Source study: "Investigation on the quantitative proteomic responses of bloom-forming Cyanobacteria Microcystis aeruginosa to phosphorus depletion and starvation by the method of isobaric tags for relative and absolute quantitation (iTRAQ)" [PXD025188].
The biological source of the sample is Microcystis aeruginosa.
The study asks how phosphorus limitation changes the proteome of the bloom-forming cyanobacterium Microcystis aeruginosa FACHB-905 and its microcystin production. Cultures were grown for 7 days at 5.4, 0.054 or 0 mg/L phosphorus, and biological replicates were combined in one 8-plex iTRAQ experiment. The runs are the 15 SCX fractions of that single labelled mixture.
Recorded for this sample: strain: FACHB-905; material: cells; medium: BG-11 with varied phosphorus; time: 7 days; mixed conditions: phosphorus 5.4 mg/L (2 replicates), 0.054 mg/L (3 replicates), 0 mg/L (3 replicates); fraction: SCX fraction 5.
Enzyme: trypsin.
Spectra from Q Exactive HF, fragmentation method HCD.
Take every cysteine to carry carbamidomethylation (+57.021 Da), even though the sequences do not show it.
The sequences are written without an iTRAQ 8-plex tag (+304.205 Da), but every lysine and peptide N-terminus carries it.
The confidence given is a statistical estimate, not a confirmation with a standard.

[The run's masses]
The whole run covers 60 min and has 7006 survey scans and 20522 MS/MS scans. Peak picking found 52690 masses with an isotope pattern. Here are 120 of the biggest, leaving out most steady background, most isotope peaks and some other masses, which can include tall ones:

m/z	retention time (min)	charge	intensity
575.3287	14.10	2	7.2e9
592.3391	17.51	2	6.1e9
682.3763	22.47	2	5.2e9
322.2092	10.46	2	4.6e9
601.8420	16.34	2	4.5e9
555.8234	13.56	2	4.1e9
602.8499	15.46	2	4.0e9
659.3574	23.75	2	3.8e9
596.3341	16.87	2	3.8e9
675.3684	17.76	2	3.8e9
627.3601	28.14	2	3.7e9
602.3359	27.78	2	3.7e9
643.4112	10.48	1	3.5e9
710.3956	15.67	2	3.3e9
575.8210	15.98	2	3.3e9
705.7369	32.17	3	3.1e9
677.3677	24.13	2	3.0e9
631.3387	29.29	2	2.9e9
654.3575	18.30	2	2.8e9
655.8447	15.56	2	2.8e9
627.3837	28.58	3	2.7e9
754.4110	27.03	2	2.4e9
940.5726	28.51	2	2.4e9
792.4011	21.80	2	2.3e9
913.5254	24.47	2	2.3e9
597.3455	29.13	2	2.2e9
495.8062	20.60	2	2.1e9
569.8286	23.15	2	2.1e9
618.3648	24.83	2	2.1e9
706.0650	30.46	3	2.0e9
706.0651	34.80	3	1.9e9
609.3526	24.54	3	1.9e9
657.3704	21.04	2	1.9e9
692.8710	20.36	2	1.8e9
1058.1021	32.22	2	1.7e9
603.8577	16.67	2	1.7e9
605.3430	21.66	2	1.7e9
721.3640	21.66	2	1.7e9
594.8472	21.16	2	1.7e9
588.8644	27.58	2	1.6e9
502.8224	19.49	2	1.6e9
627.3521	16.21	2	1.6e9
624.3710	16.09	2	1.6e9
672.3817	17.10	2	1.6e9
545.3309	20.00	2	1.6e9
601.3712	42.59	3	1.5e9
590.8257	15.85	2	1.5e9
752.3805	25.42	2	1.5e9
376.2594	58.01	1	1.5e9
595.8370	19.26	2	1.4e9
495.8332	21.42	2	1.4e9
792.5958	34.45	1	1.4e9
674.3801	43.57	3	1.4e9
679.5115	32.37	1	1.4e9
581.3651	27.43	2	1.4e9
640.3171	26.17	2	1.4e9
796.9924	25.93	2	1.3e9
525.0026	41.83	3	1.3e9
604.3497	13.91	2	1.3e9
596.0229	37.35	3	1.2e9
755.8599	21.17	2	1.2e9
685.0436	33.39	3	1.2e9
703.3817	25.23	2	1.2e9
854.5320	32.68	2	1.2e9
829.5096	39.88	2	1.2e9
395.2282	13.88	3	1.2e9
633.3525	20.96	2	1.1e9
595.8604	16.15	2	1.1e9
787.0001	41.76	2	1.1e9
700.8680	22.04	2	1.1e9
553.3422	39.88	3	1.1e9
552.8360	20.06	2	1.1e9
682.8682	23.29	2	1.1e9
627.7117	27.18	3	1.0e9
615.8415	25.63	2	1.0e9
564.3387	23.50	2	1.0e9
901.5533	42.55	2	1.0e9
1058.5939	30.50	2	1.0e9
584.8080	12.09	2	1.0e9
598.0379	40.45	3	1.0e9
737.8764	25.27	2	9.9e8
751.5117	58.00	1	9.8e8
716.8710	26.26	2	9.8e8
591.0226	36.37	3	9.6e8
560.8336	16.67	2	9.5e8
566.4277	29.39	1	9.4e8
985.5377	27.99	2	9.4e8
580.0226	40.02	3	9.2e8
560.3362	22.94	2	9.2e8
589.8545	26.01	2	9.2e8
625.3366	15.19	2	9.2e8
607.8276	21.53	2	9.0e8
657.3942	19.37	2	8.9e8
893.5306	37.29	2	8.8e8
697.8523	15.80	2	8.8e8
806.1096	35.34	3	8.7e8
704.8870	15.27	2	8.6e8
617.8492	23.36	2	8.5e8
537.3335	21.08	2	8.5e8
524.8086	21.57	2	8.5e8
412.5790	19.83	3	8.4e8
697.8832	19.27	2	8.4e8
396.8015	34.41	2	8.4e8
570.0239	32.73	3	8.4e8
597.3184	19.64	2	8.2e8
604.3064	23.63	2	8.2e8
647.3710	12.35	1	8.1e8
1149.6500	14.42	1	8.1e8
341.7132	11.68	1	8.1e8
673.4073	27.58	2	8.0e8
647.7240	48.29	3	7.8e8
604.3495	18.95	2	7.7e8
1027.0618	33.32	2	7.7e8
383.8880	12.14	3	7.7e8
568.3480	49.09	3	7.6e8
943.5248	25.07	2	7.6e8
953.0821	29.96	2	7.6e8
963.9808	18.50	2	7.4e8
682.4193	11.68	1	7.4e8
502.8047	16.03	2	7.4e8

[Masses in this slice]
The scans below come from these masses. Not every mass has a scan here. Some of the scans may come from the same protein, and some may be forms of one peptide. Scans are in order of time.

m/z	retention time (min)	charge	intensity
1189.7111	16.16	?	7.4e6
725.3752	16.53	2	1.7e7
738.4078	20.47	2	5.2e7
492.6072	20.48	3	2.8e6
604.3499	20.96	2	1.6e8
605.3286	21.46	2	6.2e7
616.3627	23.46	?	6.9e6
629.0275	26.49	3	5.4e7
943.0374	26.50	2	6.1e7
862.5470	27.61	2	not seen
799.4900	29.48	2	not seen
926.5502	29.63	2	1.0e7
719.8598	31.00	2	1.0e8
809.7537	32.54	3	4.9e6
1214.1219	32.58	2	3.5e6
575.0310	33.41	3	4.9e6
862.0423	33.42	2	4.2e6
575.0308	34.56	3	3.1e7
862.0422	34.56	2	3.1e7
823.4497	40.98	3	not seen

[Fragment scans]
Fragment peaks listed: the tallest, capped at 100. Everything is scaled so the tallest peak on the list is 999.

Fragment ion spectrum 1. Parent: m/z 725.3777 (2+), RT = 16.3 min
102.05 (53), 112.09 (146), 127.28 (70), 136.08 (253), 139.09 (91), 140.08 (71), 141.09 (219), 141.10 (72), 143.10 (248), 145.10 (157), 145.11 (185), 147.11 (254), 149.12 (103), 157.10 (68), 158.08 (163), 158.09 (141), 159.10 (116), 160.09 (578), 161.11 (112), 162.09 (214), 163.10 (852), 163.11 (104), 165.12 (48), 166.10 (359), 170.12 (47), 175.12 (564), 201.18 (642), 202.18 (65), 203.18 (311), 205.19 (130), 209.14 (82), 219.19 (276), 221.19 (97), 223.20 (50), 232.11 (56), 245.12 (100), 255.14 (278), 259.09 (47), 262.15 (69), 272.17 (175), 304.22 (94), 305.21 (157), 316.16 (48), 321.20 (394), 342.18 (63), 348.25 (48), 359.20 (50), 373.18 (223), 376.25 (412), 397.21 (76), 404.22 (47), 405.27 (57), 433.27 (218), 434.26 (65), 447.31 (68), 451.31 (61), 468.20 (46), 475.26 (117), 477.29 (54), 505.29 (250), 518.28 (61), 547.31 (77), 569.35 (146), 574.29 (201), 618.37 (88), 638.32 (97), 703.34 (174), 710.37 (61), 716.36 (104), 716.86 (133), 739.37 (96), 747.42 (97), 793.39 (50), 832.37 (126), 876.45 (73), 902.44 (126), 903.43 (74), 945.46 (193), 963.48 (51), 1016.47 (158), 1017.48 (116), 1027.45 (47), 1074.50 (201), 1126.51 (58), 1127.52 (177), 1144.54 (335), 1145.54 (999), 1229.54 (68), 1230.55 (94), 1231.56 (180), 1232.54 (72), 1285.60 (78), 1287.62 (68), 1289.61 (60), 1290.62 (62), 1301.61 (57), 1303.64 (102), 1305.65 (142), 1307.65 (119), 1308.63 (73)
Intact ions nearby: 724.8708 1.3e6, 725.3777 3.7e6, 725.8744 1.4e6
Fragment assignments:
imm R-17: 112.09
imm Y: 136.08
y1-17: 158.09
y1: 175.12
y2-17: 245.12
y2: 262.15
tag ion: 305.21
y3-17: 316.16
y4: 404.22
a1: 405.27
b1: 433.27
y5: 475.26
b2: 547.31
y6: 638.32
b3: 710.37
parent-17^2: 716.36
parent-17^2 13C: 716.86
y7: 739.37
y8: 902.44
y9: 1016.47
What it could be: {"QNYTYAAASR at M+1": "99%"}
Source protein: Putative modulator of DNA gyrase (MAE_33710, B0JMA8)

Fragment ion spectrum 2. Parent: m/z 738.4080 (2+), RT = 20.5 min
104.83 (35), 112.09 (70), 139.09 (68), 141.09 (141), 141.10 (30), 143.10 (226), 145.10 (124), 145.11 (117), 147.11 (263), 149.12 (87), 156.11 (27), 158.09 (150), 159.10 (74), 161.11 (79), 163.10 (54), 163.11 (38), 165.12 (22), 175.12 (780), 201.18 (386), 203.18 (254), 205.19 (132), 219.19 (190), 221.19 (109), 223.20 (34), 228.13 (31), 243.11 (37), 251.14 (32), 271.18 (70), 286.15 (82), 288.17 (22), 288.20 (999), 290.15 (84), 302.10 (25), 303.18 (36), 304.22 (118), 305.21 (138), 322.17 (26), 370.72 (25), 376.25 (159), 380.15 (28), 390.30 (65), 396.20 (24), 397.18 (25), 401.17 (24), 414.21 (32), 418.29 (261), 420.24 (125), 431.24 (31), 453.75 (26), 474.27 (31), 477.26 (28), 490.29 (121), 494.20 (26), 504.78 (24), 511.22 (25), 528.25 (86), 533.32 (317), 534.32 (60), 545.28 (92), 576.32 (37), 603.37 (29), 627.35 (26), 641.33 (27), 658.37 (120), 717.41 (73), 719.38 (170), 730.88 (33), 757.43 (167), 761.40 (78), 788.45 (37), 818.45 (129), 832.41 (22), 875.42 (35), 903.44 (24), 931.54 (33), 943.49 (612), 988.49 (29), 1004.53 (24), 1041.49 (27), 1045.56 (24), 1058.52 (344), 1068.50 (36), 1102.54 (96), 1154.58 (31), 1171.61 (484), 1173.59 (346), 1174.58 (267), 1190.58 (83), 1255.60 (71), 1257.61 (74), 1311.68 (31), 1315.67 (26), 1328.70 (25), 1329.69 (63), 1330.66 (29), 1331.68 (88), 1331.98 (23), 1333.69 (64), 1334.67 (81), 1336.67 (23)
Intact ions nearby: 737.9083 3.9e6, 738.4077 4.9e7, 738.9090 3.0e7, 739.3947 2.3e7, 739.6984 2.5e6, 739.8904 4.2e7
Fragment assignments:
imm R-17: 112.09
y1-17: 158.09
y1: 175.12
y2-17: 286.15
DGE internal: 302.10
y2: 303.18
a1: 390.30
y3-17: 414.21
b1: 418.29
y3: 431.24
y4-17: 528.25
b2: 533.32
y4: 545.28
y5: 658.37
b4: 719.38
y6: 757.43
b5: 818.45
b6: 931.54
y8: 943.49
y9-17: 1041.49
y9: 1058.52
What it could be: {"IDGEVINQQR": "99%"}
Source protein: Heat shock protein 90 (htpG, B0JQV2)
Likely interfering peptide: ANLNASEADLR (2+), giving y2 288.20, y4 474.27, b2 490.29, b3 603.37, y8 875.42, b7 1004.53

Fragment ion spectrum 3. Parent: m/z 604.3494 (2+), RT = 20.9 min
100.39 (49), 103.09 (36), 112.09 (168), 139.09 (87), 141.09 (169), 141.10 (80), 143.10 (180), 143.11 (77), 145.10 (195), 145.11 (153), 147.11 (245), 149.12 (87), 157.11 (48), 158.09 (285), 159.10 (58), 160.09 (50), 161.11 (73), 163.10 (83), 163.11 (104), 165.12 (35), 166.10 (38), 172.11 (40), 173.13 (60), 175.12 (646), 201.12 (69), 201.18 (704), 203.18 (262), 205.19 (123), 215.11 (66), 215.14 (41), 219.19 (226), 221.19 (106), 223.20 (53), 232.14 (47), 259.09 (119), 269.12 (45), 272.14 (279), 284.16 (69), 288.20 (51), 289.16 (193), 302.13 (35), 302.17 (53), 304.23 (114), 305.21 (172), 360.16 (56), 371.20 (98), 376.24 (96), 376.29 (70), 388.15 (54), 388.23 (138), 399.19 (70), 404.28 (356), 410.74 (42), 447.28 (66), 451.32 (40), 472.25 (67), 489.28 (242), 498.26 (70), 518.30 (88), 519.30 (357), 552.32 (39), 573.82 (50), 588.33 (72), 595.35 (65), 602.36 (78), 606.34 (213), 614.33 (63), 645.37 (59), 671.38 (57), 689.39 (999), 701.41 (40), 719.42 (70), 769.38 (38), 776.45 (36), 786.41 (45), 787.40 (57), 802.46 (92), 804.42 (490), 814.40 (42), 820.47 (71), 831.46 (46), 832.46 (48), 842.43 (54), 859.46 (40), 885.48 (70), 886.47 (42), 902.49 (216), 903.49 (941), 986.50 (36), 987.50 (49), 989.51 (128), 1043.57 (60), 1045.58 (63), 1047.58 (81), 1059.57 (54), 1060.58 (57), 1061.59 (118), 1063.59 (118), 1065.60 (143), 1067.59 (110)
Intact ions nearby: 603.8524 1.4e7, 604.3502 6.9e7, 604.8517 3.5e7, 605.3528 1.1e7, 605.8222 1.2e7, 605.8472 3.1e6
Fragment assignments:
imm R-17: 112.09
y1-18: 157.11
y1-17: 158.09
SI-28 internal: 173.13
y1: 175.12
SI internal: 201.12
y2-17: 215.11
IT internal: 215.14
y2: 232.14
y3-17: 272.14
SIT-18 internal: 284.16
y3: 289.16
SIT internal: 302.17
y4-17: 371.20
a1: 376.29
y4: 388.23
b1: 404.28
y5-17: 472.25
y5: 489.28
b2: 519.30
b3-18: 588.33
parent-18^2: 595.35
y6: 602.36
b3: 606.34
y7-18: 671.38
y7: 689.39
b4-18: 701.41
b4: 719.42
y8-18: 786.41
y8-17: 787.40
b5-18: 802.46
y8: 804.42
b5: 820.47
What it could be: {"VDSITVGGR": "99%"}
Source protein: Putative modulator of DNA gyrase (MAE_33710, B0JMA8)

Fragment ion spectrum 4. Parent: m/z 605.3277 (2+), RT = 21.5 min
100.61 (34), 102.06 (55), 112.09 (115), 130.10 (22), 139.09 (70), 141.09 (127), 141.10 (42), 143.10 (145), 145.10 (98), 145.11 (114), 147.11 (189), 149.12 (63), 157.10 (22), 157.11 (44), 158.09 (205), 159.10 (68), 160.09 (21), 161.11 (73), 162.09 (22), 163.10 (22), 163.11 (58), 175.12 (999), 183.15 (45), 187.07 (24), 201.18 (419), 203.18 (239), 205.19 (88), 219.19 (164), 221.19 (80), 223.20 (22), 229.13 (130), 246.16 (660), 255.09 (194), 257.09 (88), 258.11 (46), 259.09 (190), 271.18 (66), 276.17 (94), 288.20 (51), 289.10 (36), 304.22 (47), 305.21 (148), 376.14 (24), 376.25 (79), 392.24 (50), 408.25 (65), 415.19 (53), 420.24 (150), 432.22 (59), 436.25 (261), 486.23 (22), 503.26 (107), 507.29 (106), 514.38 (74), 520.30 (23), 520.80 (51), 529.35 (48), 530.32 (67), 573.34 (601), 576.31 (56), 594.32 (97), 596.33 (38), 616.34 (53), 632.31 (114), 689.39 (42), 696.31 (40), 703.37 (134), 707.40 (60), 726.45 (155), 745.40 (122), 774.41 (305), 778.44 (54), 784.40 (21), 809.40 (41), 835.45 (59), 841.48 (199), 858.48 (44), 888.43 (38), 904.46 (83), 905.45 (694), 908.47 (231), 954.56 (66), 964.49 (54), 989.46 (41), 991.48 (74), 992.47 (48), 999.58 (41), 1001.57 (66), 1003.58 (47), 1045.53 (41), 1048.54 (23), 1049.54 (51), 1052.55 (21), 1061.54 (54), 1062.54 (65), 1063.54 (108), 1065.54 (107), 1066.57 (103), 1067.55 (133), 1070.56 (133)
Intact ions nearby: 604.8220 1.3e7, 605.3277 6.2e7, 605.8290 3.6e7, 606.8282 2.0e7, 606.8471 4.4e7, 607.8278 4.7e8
Fragment assignments:
imm E: 102.06
imm R-17: 112.09
y1-18: 157.11
y1-17: 158.09
y1: 175.12
y2-17: 229.13
y2: 246.16
AGE internal: 258.11
tag ion: 305.21
a1: 408.25
y4-17: 415.19
y4: 432.22
b1: 436.25
y5-17: 486.23
y5: 503.26
b2: 507.29
b3-18: 576.31
b3: 594.32
parent-18^2: 596.33
y6: 616.34
b4-18: 689.39
y7: 703.37
b4: 707.40
y8: 774.41
b5: 778.44
b6: 835.45
b7: 964.49
What it could be: {"MASLAGEAR": "99%"}
Source protein: Heat shock protein 90 (htpG, B0JQV2)

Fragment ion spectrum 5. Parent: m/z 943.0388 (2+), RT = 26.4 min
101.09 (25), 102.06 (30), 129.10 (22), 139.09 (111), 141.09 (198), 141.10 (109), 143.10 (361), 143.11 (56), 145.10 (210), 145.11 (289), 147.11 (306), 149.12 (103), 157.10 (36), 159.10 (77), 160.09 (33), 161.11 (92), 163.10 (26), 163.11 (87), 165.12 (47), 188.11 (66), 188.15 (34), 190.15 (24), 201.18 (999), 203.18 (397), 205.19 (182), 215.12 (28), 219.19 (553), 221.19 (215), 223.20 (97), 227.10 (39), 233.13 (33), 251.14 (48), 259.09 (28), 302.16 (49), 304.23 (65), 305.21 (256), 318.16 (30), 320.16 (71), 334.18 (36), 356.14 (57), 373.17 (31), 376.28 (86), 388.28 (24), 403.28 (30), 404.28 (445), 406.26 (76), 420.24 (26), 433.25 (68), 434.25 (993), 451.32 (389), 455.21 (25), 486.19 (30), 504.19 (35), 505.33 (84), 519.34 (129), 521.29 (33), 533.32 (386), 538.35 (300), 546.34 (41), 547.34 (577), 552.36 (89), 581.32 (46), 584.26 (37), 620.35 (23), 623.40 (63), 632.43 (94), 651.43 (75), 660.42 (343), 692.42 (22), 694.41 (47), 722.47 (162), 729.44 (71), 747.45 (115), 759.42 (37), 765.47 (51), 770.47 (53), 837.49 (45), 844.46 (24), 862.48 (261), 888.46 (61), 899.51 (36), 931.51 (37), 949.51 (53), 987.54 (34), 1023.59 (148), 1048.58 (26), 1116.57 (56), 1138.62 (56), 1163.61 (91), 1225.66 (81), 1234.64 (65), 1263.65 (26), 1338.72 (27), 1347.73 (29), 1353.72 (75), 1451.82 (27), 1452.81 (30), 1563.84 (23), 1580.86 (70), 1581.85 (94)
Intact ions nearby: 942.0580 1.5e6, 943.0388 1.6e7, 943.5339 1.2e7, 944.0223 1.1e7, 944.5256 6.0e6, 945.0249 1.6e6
Fragment assignments:
imm E: 102.06
tag ion: 305.21
SVDA internal: 373.17
a1: 406.26
b1: 434.25
y1: 451.32
a2: 519.34
y2: 538.35
b2: 547.34
a3: 632.43
y3: 651.43
b3: 660.42
y4: 722.47
b4-18: 729.44
b4: 747.45
y5: 837.49
b5-18: 844.46
b5: 862.48
b6: 949.51
y7: 1023.59
b7: 1048.58
y8: 1138.62
b8: 1163.61
y9: 1225.66
b9: 1234.64
b10: 1347.73
y11: 1451.82
What it could be: {"ELISN(+0.98)SVDAISK": "99%"}
Source protein: Heat shock protein 90 (htpG, B0JQV2)

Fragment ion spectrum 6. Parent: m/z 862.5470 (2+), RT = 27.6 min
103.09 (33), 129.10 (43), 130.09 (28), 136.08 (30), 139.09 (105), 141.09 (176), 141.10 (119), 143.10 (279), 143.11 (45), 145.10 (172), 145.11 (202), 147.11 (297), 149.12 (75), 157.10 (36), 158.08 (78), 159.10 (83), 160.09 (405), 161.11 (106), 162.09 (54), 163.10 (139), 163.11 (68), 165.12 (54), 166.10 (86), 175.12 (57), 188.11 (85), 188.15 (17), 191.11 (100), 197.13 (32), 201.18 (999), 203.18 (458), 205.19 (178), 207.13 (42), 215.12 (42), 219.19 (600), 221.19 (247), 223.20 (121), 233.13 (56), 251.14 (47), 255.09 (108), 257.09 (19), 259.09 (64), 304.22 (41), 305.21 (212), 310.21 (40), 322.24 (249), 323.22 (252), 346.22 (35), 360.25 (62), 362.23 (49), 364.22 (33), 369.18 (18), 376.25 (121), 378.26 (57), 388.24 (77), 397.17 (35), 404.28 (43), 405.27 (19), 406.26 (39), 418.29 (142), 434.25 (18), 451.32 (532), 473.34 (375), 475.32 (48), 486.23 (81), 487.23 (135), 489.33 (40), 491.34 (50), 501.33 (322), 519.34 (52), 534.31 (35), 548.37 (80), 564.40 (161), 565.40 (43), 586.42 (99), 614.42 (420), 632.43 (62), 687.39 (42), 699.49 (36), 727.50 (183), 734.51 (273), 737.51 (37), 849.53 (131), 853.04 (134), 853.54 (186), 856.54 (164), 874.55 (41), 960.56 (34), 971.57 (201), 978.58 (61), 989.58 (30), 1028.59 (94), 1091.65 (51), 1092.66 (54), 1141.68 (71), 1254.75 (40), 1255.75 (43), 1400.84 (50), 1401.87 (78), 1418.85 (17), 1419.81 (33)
Fragment assignments:
tag ion: 305.21
a1: 378.26
b1: 406.26
y1: 451.32
a2: 491.34
b2-18: 501.33
b2: 519.34
y2: 564.40
b3-18: 614.42
b3: 632.43
b4-18: 727.50
y4: 734.51
y5: 849.53
parent-18^2: 853.04
parent-17^2: 853.54
b5-18: 856.54
b5: 874.55
y6-18: 960.56
b6-18: 971.57
y6: 978.58
b6: 989.58
b7-18: 1028.59
y7: 1091.65
y7 13C: 1092.66
b8-18: 1141.68
b9-18: 1254.75
b9-17: 1255.75
What it could be: {"TLLIEN(+0.98)GILK at M+1": "90%"}
Source protein: Putative modulator of DNA gyrase (MAE_33710, B0JMA8)

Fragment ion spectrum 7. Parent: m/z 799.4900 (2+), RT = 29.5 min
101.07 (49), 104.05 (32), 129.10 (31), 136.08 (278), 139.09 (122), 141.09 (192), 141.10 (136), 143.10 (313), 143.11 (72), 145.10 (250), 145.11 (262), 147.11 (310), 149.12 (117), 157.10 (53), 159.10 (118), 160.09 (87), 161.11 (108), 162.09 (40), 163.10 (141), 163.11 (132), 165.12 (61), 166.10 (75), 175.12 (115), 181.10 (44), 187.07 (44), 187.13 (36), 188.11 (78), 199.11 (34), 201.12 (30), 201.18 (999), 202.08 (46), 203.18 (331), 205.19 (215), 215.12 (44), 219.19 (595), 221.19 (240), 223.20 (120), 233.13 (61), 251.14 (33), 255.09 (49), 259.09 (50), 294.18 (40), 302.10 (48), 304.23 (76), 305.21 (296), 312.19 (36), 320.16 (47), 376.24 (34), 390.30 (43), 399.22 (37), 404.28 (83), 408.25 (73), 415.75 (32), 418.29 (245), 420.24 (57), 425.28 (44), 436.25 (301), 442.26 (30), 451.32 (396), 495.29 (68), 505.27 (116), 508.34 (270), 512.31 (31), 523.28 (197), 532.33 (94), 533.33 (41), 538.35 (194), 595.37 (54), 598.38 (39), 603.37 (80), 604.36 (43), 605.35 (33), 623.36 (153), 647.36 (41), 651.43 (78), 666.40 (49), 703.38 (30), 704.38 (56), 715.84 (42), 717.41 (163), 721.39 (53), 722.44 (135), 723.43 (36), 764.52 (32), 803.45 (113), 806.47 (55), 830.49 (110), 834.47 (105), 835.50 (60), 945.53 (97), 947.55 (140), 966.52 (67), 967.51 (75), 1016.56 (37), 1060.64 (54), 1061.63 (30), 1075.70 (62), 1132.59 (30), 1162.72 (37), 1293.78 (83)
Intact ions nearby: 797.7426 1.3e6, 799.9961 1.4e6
Fragment assignments:
imm M: 104.05
tag ion: 305.21
a1: 408.25
b1: 436.25
y1: 451.32
a2: 495.29
b2-18: 505.27
b2: 523.28
y2: 538.35
y3: 651.43
b4-18: 703.38
b4: 721.39
y4: 764.52
a5: 806.47
b5: 834.47
b6: 947.55
b7: 1060.64
y7: 1075.70
y8: 1162.72
What it could be: {"MSPTLLISK": "99%"}
Source protein: Putative modulator of DNA gyrase (MAE_33710, B0JMA8)

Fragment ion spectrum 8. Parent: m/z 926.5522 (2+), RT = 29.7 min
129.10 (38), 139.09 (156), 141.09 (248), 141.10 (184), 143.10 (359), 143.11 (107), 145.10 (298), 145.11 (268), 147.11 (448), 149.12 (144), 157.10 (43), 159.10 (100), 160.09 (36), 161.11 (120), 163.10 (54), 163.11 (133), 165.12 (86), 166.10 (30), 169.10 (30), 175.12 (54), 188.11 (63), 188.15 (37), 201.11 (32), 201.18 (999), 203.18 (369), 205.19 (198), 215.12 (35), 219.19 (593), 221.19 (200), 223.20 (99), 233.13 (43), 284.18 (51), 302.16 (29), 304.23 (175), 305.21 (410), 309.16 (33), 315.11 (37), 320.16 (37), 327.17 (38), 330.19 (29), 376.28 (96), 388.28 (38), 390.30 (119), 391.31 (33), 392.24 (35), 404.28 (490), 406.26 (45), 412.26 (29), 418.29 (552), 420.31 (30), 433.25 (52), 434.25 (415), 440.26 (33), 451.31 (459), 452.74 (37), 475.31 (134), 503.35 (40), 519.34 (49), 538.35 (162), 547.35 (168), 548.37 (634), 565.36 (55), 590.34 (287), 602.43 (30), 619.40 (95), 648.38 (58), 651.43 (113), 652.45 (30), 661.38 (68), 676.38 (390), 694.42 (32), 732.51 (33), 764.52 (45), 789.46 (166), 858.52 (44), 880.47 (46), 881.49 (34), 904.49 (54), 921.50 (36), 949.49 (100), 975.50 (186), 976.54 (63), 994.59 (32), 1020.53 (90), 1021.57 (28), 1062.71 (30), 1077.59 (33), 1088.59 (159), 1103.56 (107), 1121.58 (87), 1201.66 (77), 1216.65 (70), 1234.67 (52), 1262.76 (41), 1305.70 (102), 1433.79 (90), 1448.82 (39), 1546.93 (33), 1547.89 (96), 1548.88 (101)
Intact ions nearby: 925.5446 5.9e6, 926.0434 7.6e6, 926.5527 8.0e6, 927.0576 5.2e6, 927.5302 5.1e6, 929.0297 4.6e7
Fragment assignments:
tag ion: 305.21
a1: 376.28
b1: 404.28
y1: 451.31
b2: 475.31
y2: 538.35
b3: 590.34
y3: 651.43
b4: 661.38
y4: 764.52
b8: 975.50
b9: 1088.59
b10: 1201.66
y10: 1262.76
y12: 1448.82
What it could be: {"VADAEGGALILSK": "99%"}
Source protein: Serine phosphatase (MAE_03040, B0JMW2)

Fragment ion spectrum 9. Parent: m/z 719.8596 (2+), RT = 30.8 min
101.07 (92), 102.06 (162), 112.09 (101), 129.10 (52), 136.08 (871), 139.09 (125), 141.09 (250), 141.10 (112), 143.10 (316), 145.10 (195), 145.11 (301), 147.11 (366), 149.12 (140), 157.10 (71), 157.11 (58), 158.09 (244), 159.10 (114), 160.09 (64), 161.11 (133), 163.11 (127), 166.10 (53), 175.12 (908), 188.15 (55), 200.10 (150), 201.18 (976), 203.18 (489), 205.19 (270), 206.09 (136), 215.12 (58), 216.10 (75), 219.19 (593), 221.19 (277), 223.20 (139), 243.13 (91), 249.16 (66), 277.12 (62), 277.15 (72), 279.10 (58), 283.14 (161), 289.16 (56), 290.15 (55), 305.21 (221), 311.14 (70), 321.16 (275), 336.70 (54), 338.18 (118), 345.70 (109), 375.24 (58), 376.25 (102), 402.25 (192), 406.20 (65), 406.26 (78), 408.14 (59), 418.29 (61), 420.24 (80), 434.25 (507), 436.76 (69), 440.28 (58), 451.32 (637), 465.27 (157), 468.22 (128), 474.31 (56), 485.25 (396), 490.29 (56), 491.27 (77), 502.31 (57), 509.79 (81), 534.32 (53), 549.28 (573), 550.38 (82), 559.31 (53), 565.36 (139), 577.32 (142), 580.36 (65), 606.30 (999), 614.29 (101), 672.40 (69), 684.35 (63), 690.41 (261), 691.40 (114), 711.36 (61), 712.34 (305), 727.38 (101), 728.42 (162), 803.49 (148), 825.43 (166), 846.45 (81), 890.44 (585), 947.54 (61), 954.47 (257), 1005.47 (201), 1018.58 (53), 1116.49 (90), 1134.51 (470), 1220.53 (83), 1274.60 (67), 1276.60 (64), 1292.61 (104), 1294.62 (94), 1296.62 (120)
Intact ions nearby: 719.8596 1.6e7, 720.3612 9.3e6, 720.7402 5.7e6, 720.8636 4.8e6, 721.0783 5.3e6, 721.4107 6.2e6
Fragment assignments:
imm E: 102.06
imm R-17: 112.09
imm Y: 136.08
y1-18: 157.11
y1-17: 158.09
y1: 175.12
tag ion: 305.21
y2-17: 321.16
y2: 338.18
YLE internal: 406.20
a1: 406.26
b1: 434.25
y3-17: 468.22
y3: 485.25
b2: 549.28
y4: 614.29
a3: 684.35
b3: 712.34
y5: 727.38
b4: 825.43
y6: 890.44
b5: 954.47
y7: 1005.47
What it could be: {"EDYLEFYR": "99%"}
Source protein: Heat shock protein 90 (htpG, B0JQV2)

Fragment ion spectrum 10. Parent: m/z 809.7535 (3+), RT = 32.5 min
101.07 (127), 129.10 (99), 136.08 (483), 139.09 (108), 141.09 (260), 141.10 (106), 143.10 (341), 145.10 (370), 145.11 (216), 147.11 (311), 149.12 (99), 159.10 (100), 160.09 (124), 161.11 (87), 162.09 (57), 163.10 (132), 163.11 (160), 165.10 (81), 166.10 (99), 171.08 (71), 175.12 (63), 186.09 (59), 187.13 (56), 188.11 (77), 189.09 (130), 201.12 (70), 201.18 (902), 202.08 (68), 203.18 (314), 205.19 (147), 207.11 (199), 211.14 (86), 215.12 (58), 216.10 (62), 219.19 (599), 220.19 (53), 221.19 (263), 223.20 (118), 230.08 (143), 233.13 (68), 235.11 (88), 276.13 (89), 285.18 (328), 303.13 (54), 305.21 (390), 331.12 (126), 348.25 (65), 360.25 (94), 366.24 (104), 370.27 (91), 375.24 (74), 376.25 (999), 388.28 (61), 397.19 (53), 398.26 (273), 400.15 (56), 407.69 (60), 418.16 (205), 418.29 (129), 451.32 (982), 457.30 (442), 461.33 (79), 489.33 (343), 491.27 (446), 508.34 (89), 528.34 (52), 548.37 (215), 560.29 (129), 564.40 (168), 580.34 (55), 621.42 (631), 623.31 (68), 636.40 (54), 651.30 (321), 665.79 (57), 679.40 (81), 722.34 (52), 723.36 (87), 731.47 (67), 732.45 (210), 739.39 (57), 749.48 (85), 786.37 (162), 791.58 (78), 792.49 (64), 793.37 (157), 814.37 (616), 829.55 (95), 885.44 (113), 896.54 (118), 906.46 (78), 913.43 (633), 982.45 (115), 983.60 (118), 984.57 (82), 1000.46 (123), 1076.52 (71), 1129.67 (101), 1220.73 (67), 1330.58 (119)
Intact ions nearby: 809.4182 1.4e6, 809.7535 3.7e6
Fragment assignments:
imm Q: 101.07
imm Y: 136.08
STN internal: 303.13
tag ion: 305.21
TND internal: 331.12
a1: 348.25
y4^2: 375.24
b1: 376.25
STND internal: 418.16
y1: 451.32
b2: 491.27
y2: 564.40
y3: 621.42
a3: 623.31
b3: 651.30
y4-18: 731.47
y4-17: 732.45
y4: 749.48
a4: 786.37
b4: 814.37
a5: 885.44
y5: 896.54
b5: 913.43
b6-18: 982.45
b6: 1000.46
b9: 1330.58
What it could be: {"ADCYVSTNDLSFQGLK at M+1": "99%"}
Source protein: Putative modulator of DNA gyrase (MAE_33710, B0JMA8)

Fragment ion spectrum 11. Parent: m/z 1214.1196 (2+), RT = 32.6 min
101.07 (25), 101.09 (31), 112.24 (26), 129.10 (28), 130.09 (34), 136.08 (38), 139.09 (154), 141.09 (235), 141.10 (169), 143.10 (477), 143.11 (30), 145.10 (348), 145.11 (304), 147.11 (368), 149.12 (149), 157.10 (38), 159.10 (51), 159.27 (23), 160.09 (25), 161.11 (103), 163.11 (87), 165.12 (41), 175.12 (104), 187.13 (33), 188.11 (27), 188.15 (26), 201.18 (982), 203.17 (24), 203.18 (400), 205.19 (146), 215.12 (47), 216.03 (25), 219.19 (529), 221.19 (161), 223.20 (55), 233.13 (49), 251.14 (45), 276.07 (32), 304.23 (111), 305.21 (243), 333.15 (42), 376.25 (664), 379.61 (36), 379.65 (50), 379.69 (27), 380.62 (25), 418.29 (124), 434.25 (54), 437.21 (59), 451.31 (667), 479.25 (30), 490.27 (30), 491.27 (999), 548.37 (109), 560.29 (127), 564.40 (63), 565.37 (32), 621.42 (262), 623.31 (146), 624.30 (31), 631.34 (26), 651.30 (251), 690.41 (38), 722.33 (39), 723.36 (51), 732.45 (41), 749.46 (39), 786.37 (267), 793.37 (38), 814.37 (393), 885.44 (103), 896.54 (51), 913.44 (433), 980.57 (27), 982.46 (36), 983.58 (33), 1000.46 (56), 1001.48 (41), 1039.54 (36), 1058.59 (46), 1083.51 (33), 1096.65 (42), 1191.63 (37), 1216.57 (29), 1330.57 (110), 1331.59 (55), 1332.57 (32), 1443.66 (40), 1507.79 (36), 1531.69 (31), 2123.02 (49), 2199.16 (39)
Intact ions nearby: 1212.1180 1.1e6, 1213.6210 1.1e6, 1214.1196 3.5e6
Fragment assignments:
imm Q: 101.07
imm Y: 136.08
tag ion: 305.21
FQG internal: 333.15
b1: 376.25
y1: 451.31
b2: 491.27
y2: 564.40
y3: 621.42
a3: 623.31
b3: 651.30
y4-17: 732.45
y4: 749.46
a4: 786.37
b4: 814.37
a5: 885.44
y5: 896.54
b5: 913.44
b6-18: 982.46
y6: 983.58
b6: 1000.46
b7-18: 1083.51
y7: 1096.65
b9: 1330.57
b10: 1443.66
What it could be: {"ADCYVSTNDLSFQGLK at M+1": "99%"}
Source protein: Putative modulator of DNA gyrase (MAE_33710, B0JMA8)

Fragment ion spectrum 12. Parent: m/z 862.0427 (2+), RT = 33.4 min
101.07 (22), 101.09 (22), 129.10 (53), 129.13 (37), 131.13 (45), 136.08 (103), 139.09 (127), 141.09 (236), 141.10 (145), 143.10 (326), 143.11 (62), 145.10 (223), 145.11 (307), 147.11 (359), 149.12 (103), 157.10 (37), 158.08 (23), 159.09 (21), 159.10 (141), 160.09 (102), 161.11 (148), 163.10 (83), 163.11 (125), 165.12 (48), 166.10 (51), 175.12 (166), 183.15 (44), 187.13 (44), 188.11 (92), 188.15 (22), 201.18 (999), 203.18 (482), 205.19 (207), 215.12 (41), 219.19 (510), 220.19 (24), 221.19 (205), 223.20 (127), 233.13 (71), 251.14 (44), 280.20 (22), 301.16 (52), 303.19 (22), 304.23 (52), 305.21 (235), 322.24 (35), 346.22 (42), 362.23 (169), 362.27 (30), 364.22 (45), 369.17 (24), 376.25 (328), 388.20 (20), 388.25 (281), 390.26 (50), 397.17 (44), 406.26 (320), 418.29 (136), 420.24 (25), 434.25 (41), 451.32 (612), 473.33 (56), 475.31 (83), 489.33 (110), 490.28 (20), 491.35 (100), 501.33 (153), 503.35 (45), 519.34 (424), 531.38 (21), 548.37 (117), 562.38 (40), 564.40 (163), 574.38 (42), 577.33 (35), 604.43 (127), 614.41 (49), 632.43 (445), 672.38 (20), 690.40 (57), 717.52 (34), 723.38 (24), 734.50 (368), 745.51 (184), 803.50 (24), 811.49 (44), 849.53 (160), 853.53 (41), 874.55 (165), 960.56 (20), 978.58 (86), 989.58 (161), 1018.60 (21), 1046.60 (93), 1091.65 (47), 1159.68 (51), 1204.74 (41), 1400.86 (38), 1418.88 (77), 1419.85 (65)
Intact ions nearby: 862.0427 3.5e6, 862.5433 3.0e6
Fragment assignments:
tag ion: 305.21
b1: 406.26
y1: 451.32
a2: 491.35
b2-18: 501.33
b2: 519.34
y2: 564.40
a3: 604.43
b3-18: 614.41
b3: 632.43
a4: 717.52
y4: 734.50
b4: 745.51
y5: 849.53
parent-17^2: 853.53
b5: 874.55
y6-18: 960.56
y6: 978.58
b6: 989.58
b7: 1046.60
y7: 1091.65
b8: 1159.68
y8: 1204.74
What it could be: {"TLLIEN(+0.98)GILK": "99%"}
Source protein: Putative modulator of DNA gyrase (MAE_33710, B0JMA8)

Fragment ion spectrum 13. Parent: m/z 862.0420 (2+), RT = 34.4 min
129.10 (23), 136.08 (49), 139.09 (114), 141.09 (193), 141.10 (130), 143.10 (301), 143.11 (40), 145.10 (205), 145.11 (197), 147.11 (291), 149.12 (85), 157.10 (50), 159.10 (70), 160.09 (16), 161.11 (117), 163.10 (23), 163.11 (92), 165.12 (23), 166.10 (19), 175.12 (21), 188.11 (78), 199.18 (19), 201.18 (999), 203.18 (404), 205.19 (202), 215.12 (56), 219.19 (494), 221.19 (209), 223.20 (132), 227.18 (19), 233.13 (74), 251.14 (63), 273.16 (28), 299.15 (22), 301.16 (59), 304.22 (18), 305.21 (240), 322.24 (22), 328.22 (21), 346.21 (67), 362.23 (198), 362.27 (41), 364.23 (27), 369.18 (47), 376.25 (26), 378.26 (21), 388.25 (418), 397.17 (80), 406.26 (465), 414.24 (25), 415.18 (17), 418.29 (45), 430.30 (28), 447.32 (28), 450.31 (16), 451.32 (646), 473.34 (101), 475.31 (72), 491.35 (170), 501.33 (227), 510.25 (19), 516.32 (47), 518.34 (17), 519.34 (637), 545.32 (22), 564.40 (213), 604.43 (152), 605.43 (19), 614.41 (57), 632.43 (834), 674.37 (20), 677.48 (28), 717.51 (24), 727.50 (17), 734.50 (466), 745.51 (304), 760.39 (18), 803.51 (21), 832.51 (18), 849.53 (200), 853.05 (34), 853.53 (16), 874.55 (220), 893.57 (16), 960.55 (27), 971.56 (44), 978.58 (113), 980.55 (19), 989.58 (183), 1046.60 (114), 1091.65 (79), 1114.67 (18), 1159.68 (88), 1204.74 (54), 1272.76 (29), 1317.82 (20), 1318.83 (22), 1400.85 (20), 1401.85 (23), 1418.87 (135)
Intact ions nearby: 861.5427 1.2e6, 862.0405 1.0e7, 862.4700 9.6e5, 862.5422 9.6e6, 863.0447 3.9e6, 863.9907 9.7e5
Same precursor as scan 12. Recurring here: that scan's b8, y1, y2, y4, y5, y6, y7 and y8.
Fragment assignments:
LL-28 internal: 199.18
LL internal: 227.18
tag ion: 305.21
a1: 378.26
b1: 406.26
IEN(+0.98)G internal: 415.18
y1: 451.32
a2: 491.35
b2-18: 501.33
b2: 519.34
y2: 564.40
a3: 604.43
b3-18: 614.41
b3: 632.43
y3: 677.48
a4: 717.51
b4-18: 727.50
y4: 734.50
b4: 745.51
y5-17: 832.51
y5: 849.53
parent-17^2: 853.53
b5: 874.55
y6-18: 960.55
b6-18: 971.56
y6: 978.58
b6: 989.58
b7: 1046.60
y7: 1091.65
b8: 1159.68
y8: 1204.74
b9: 1272.76
y9: 1317.82
y9 13C: 1318.83
What it could be: {"TLLIEN(+0.98)GILK": "99%"}
Source protein: Putative modulator of DNA gyrase (MAE_33710, B0JMA8)

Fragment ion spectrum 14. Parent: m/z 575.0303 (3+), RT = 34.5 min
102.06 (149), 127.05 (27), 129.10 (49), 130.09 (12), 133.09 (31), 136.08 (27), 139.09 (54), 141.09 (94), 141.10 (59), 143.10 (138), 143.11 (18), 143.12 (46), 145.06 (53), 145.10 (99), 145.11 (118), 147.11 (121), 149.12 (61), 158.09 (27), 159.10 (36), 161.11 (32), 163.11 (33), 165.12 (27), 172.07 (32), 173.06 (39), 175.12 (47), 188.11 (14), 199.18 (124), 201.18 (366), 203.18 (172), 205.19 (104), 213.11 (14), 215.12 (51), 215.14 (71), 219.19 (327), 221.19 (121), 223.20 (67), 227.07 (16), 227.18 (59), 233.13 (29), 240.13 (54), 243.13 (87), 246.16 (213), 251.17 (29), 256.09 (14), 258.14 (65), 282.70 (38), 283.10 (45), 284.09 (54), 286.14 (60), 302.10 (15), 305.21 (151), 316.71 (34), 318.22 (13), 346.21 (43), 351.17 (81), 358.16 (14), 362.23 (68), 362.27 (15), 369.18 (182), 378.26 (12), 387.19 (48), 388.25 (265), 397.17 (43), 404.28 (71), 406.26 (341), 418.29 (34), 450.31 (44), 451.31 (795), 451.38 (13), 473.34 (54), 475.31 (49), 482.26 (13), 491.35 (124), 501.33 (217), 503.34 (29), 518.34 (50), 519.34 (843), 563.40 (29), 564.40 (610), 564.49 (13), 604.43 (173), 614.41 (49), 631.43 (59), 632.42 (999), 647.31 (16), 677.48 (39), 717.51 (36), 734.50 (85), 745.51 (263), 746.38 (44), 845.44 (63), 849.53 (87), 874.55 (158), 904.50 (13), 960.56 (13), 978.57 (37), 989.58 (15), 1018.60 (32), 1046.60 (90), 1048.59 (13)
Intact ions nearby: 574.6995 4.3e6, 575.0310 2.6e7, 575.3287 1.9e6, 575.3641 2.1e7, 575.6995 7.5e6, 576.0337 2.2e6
Same neutral mass as scan 13, in a different charge state and at about the same time. Recurring here: that scan's b6, b7, y1, y2, y3, y4, y5 and y6.
Fragment assignments:
imm E: 102.06
N(+0.98)G-28 internal: 145.06
N(+0.98)G internal: 173.06
LL-28 internal: 199.18
IE-28 internal: 215.14
LL internal: 227.18
IE internal: 243.13
y2^2: 282.70
EN(+0.98)G-18 internal: 284.09
N(+0.98)GI internal: 286.14
EN(+0.98)G internal: 302.10
tag ion: 305.21
IEN(+0.98) internal: 358.16
a1: 378.26
b1: 406.26
y1: 451.31
a2: 491.35
b2-18: 501.33
b2: 519.34
y2: 564.40
a3: 604.43
b3-18: 614.41
b3: 632.42
y3: 677.48
a4: 717.51
y4: 734.50
b4: 745.51
y5: 849.53
b5: 874.55
y6-18: 960.56
y6: 978.57
b6: 989.58
a7: 1018.60
b7: 1046.60
What it could be: {"TLLIEN(+0.98)GILK": "99%"}
Source protein: Putative modulator of DNA gyrase (MAE_33710, B0JMA8)

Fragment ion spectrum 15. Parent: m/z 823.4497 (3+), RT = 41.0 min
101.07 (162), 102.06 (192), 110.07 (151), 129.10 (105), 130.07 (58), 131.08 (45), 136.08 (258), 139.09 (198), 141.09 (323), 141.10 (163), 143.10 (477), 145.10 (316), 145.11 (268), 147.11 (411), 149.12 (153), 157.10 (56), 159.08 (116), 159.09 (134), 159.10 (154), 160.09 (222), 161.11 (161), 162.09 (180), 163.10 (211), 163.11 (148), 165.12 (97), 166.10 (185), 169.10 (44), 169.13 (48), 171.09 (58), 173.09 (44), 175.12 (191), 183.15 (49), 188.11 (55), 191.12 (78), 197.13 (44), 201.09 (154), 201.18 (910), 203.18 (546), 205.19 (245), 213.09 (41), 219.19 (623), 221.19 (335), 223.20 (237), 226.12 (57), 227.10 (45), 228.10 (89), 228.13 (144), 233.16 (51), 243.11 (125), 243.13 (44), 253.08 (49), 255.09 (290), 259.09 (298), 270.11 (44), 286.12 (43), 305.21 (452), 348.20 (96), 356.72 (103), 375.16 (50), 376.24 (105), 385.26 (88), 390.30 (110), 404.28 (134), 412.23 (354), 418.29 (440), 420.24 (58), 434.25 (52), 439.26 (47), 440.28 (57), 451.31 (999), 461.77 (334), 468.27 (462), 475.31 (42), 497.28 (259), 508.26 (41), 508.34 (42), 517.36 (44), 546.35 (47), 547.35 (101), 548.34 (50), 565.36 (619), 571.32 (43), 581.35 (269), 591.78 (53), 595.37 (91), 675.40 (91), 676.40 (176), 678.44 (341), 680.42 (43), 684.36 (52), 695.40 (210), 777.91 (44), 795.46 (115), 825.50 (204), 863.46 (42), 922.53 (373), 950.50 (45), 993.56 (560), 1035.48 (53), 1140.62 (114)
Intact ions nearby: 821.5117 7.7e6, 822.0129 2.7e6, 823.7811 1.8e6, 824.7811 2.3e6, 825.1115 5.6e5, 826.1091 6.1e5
Fragment assignments:
imm Q: 101.07
imm E: 102.06
imm Y: 136.08
tag ion: 305.21
a1: 440.28
y1: 451.31
b1: 468.27
y2-17: 548.34
y2: 565.36
b2: 581.35
y3: 678.44
b3: 695.40
y4: 825.50
b5: 922.53
b6: 993.56
b7: 1140.62
What it could be: {"YINQVAFSSAEEFINK": "90%"}
Source protein: Heat shock protein 90 (htpG, B0JQV2)

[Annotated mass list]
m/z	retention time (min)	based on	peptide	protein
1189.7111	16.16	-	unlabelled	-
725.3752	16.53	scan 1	QNYTYAAASR at M+1	Putative modulator of DNA gyrase (B0JMA8)
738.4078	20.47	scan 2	IDGEVINQQR	htpG
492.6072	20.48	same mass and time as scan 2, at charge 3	IDGEVINQQR	htpG
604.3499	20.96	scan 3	VDSITVGGR	Putative modulator of DNA gyrase (B0JMA8)
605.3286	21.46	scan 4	MASLAGEAR	htpG
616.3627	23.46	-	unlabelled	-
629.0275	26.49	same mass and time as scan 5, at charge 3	ELISN(+0.98)SVDAISK	htpG
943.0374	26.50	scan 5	ELISN(+0.98)SVDAISK	htpG
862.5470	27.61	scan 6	TLLIEN(+0.98)GILK at M+1	Putative modulator of DNA gyrase (B0JMA8)
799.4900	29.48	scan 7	MSPTLLISK	Putative modulator of DNA gyrase (B0JMA8)
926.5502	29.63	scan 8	VADAEGGALILSK	Serine phosphatase (B0JMW2)
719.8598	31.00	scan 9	EDYLEFYR	htpG
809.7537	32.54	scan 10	ADCYVSTNDLSFQGLK at M+1	Putative modulator of DNA gyrase (B0JMA8)
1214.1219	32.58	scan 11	ADCYVSTNDLSFQGLK at M+1	Putative modulator of DNA gyrase (B0JMA8)
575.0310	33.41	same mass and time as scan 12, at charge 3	TLLIEN(+0.98)GILK	Putative modulator of DNA gyrase (B0JMA8)
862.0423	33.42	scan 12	TLLIEN(+0.98)GILK	Putative modulator of DNA gyrase (B0JMA8)
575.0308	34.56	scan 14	TLLIEN(+0.98)GILK	Putative modulator of DNA gyrase (B0JMA8)
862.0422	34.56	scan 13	TLLIEN(+0.98)GILK	Putative modulator of DNA gyrase (B0JMA8)
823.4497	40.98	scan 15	YINQVAFSSAEEFINK	htpG

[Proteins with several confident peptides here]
- Scans 1, 3, 6, 7, 10, 11, 12, 13 and 14: 5 peptides of Putative modulator of DNA gyrase (MAE_33710, B0JMA8). These scans cover residues 1-9, 85-100, 333-342, 365-374 and 481-489 of its 489 residues.
- Scans 2, 4, 5, 9 and 15: 5 peptides of Heat shock protein 90 (htpG, B0JQV2). These scans cover residues 34-45, 48-56, 92-107, 205-214 and 227-234 of its 657 residues.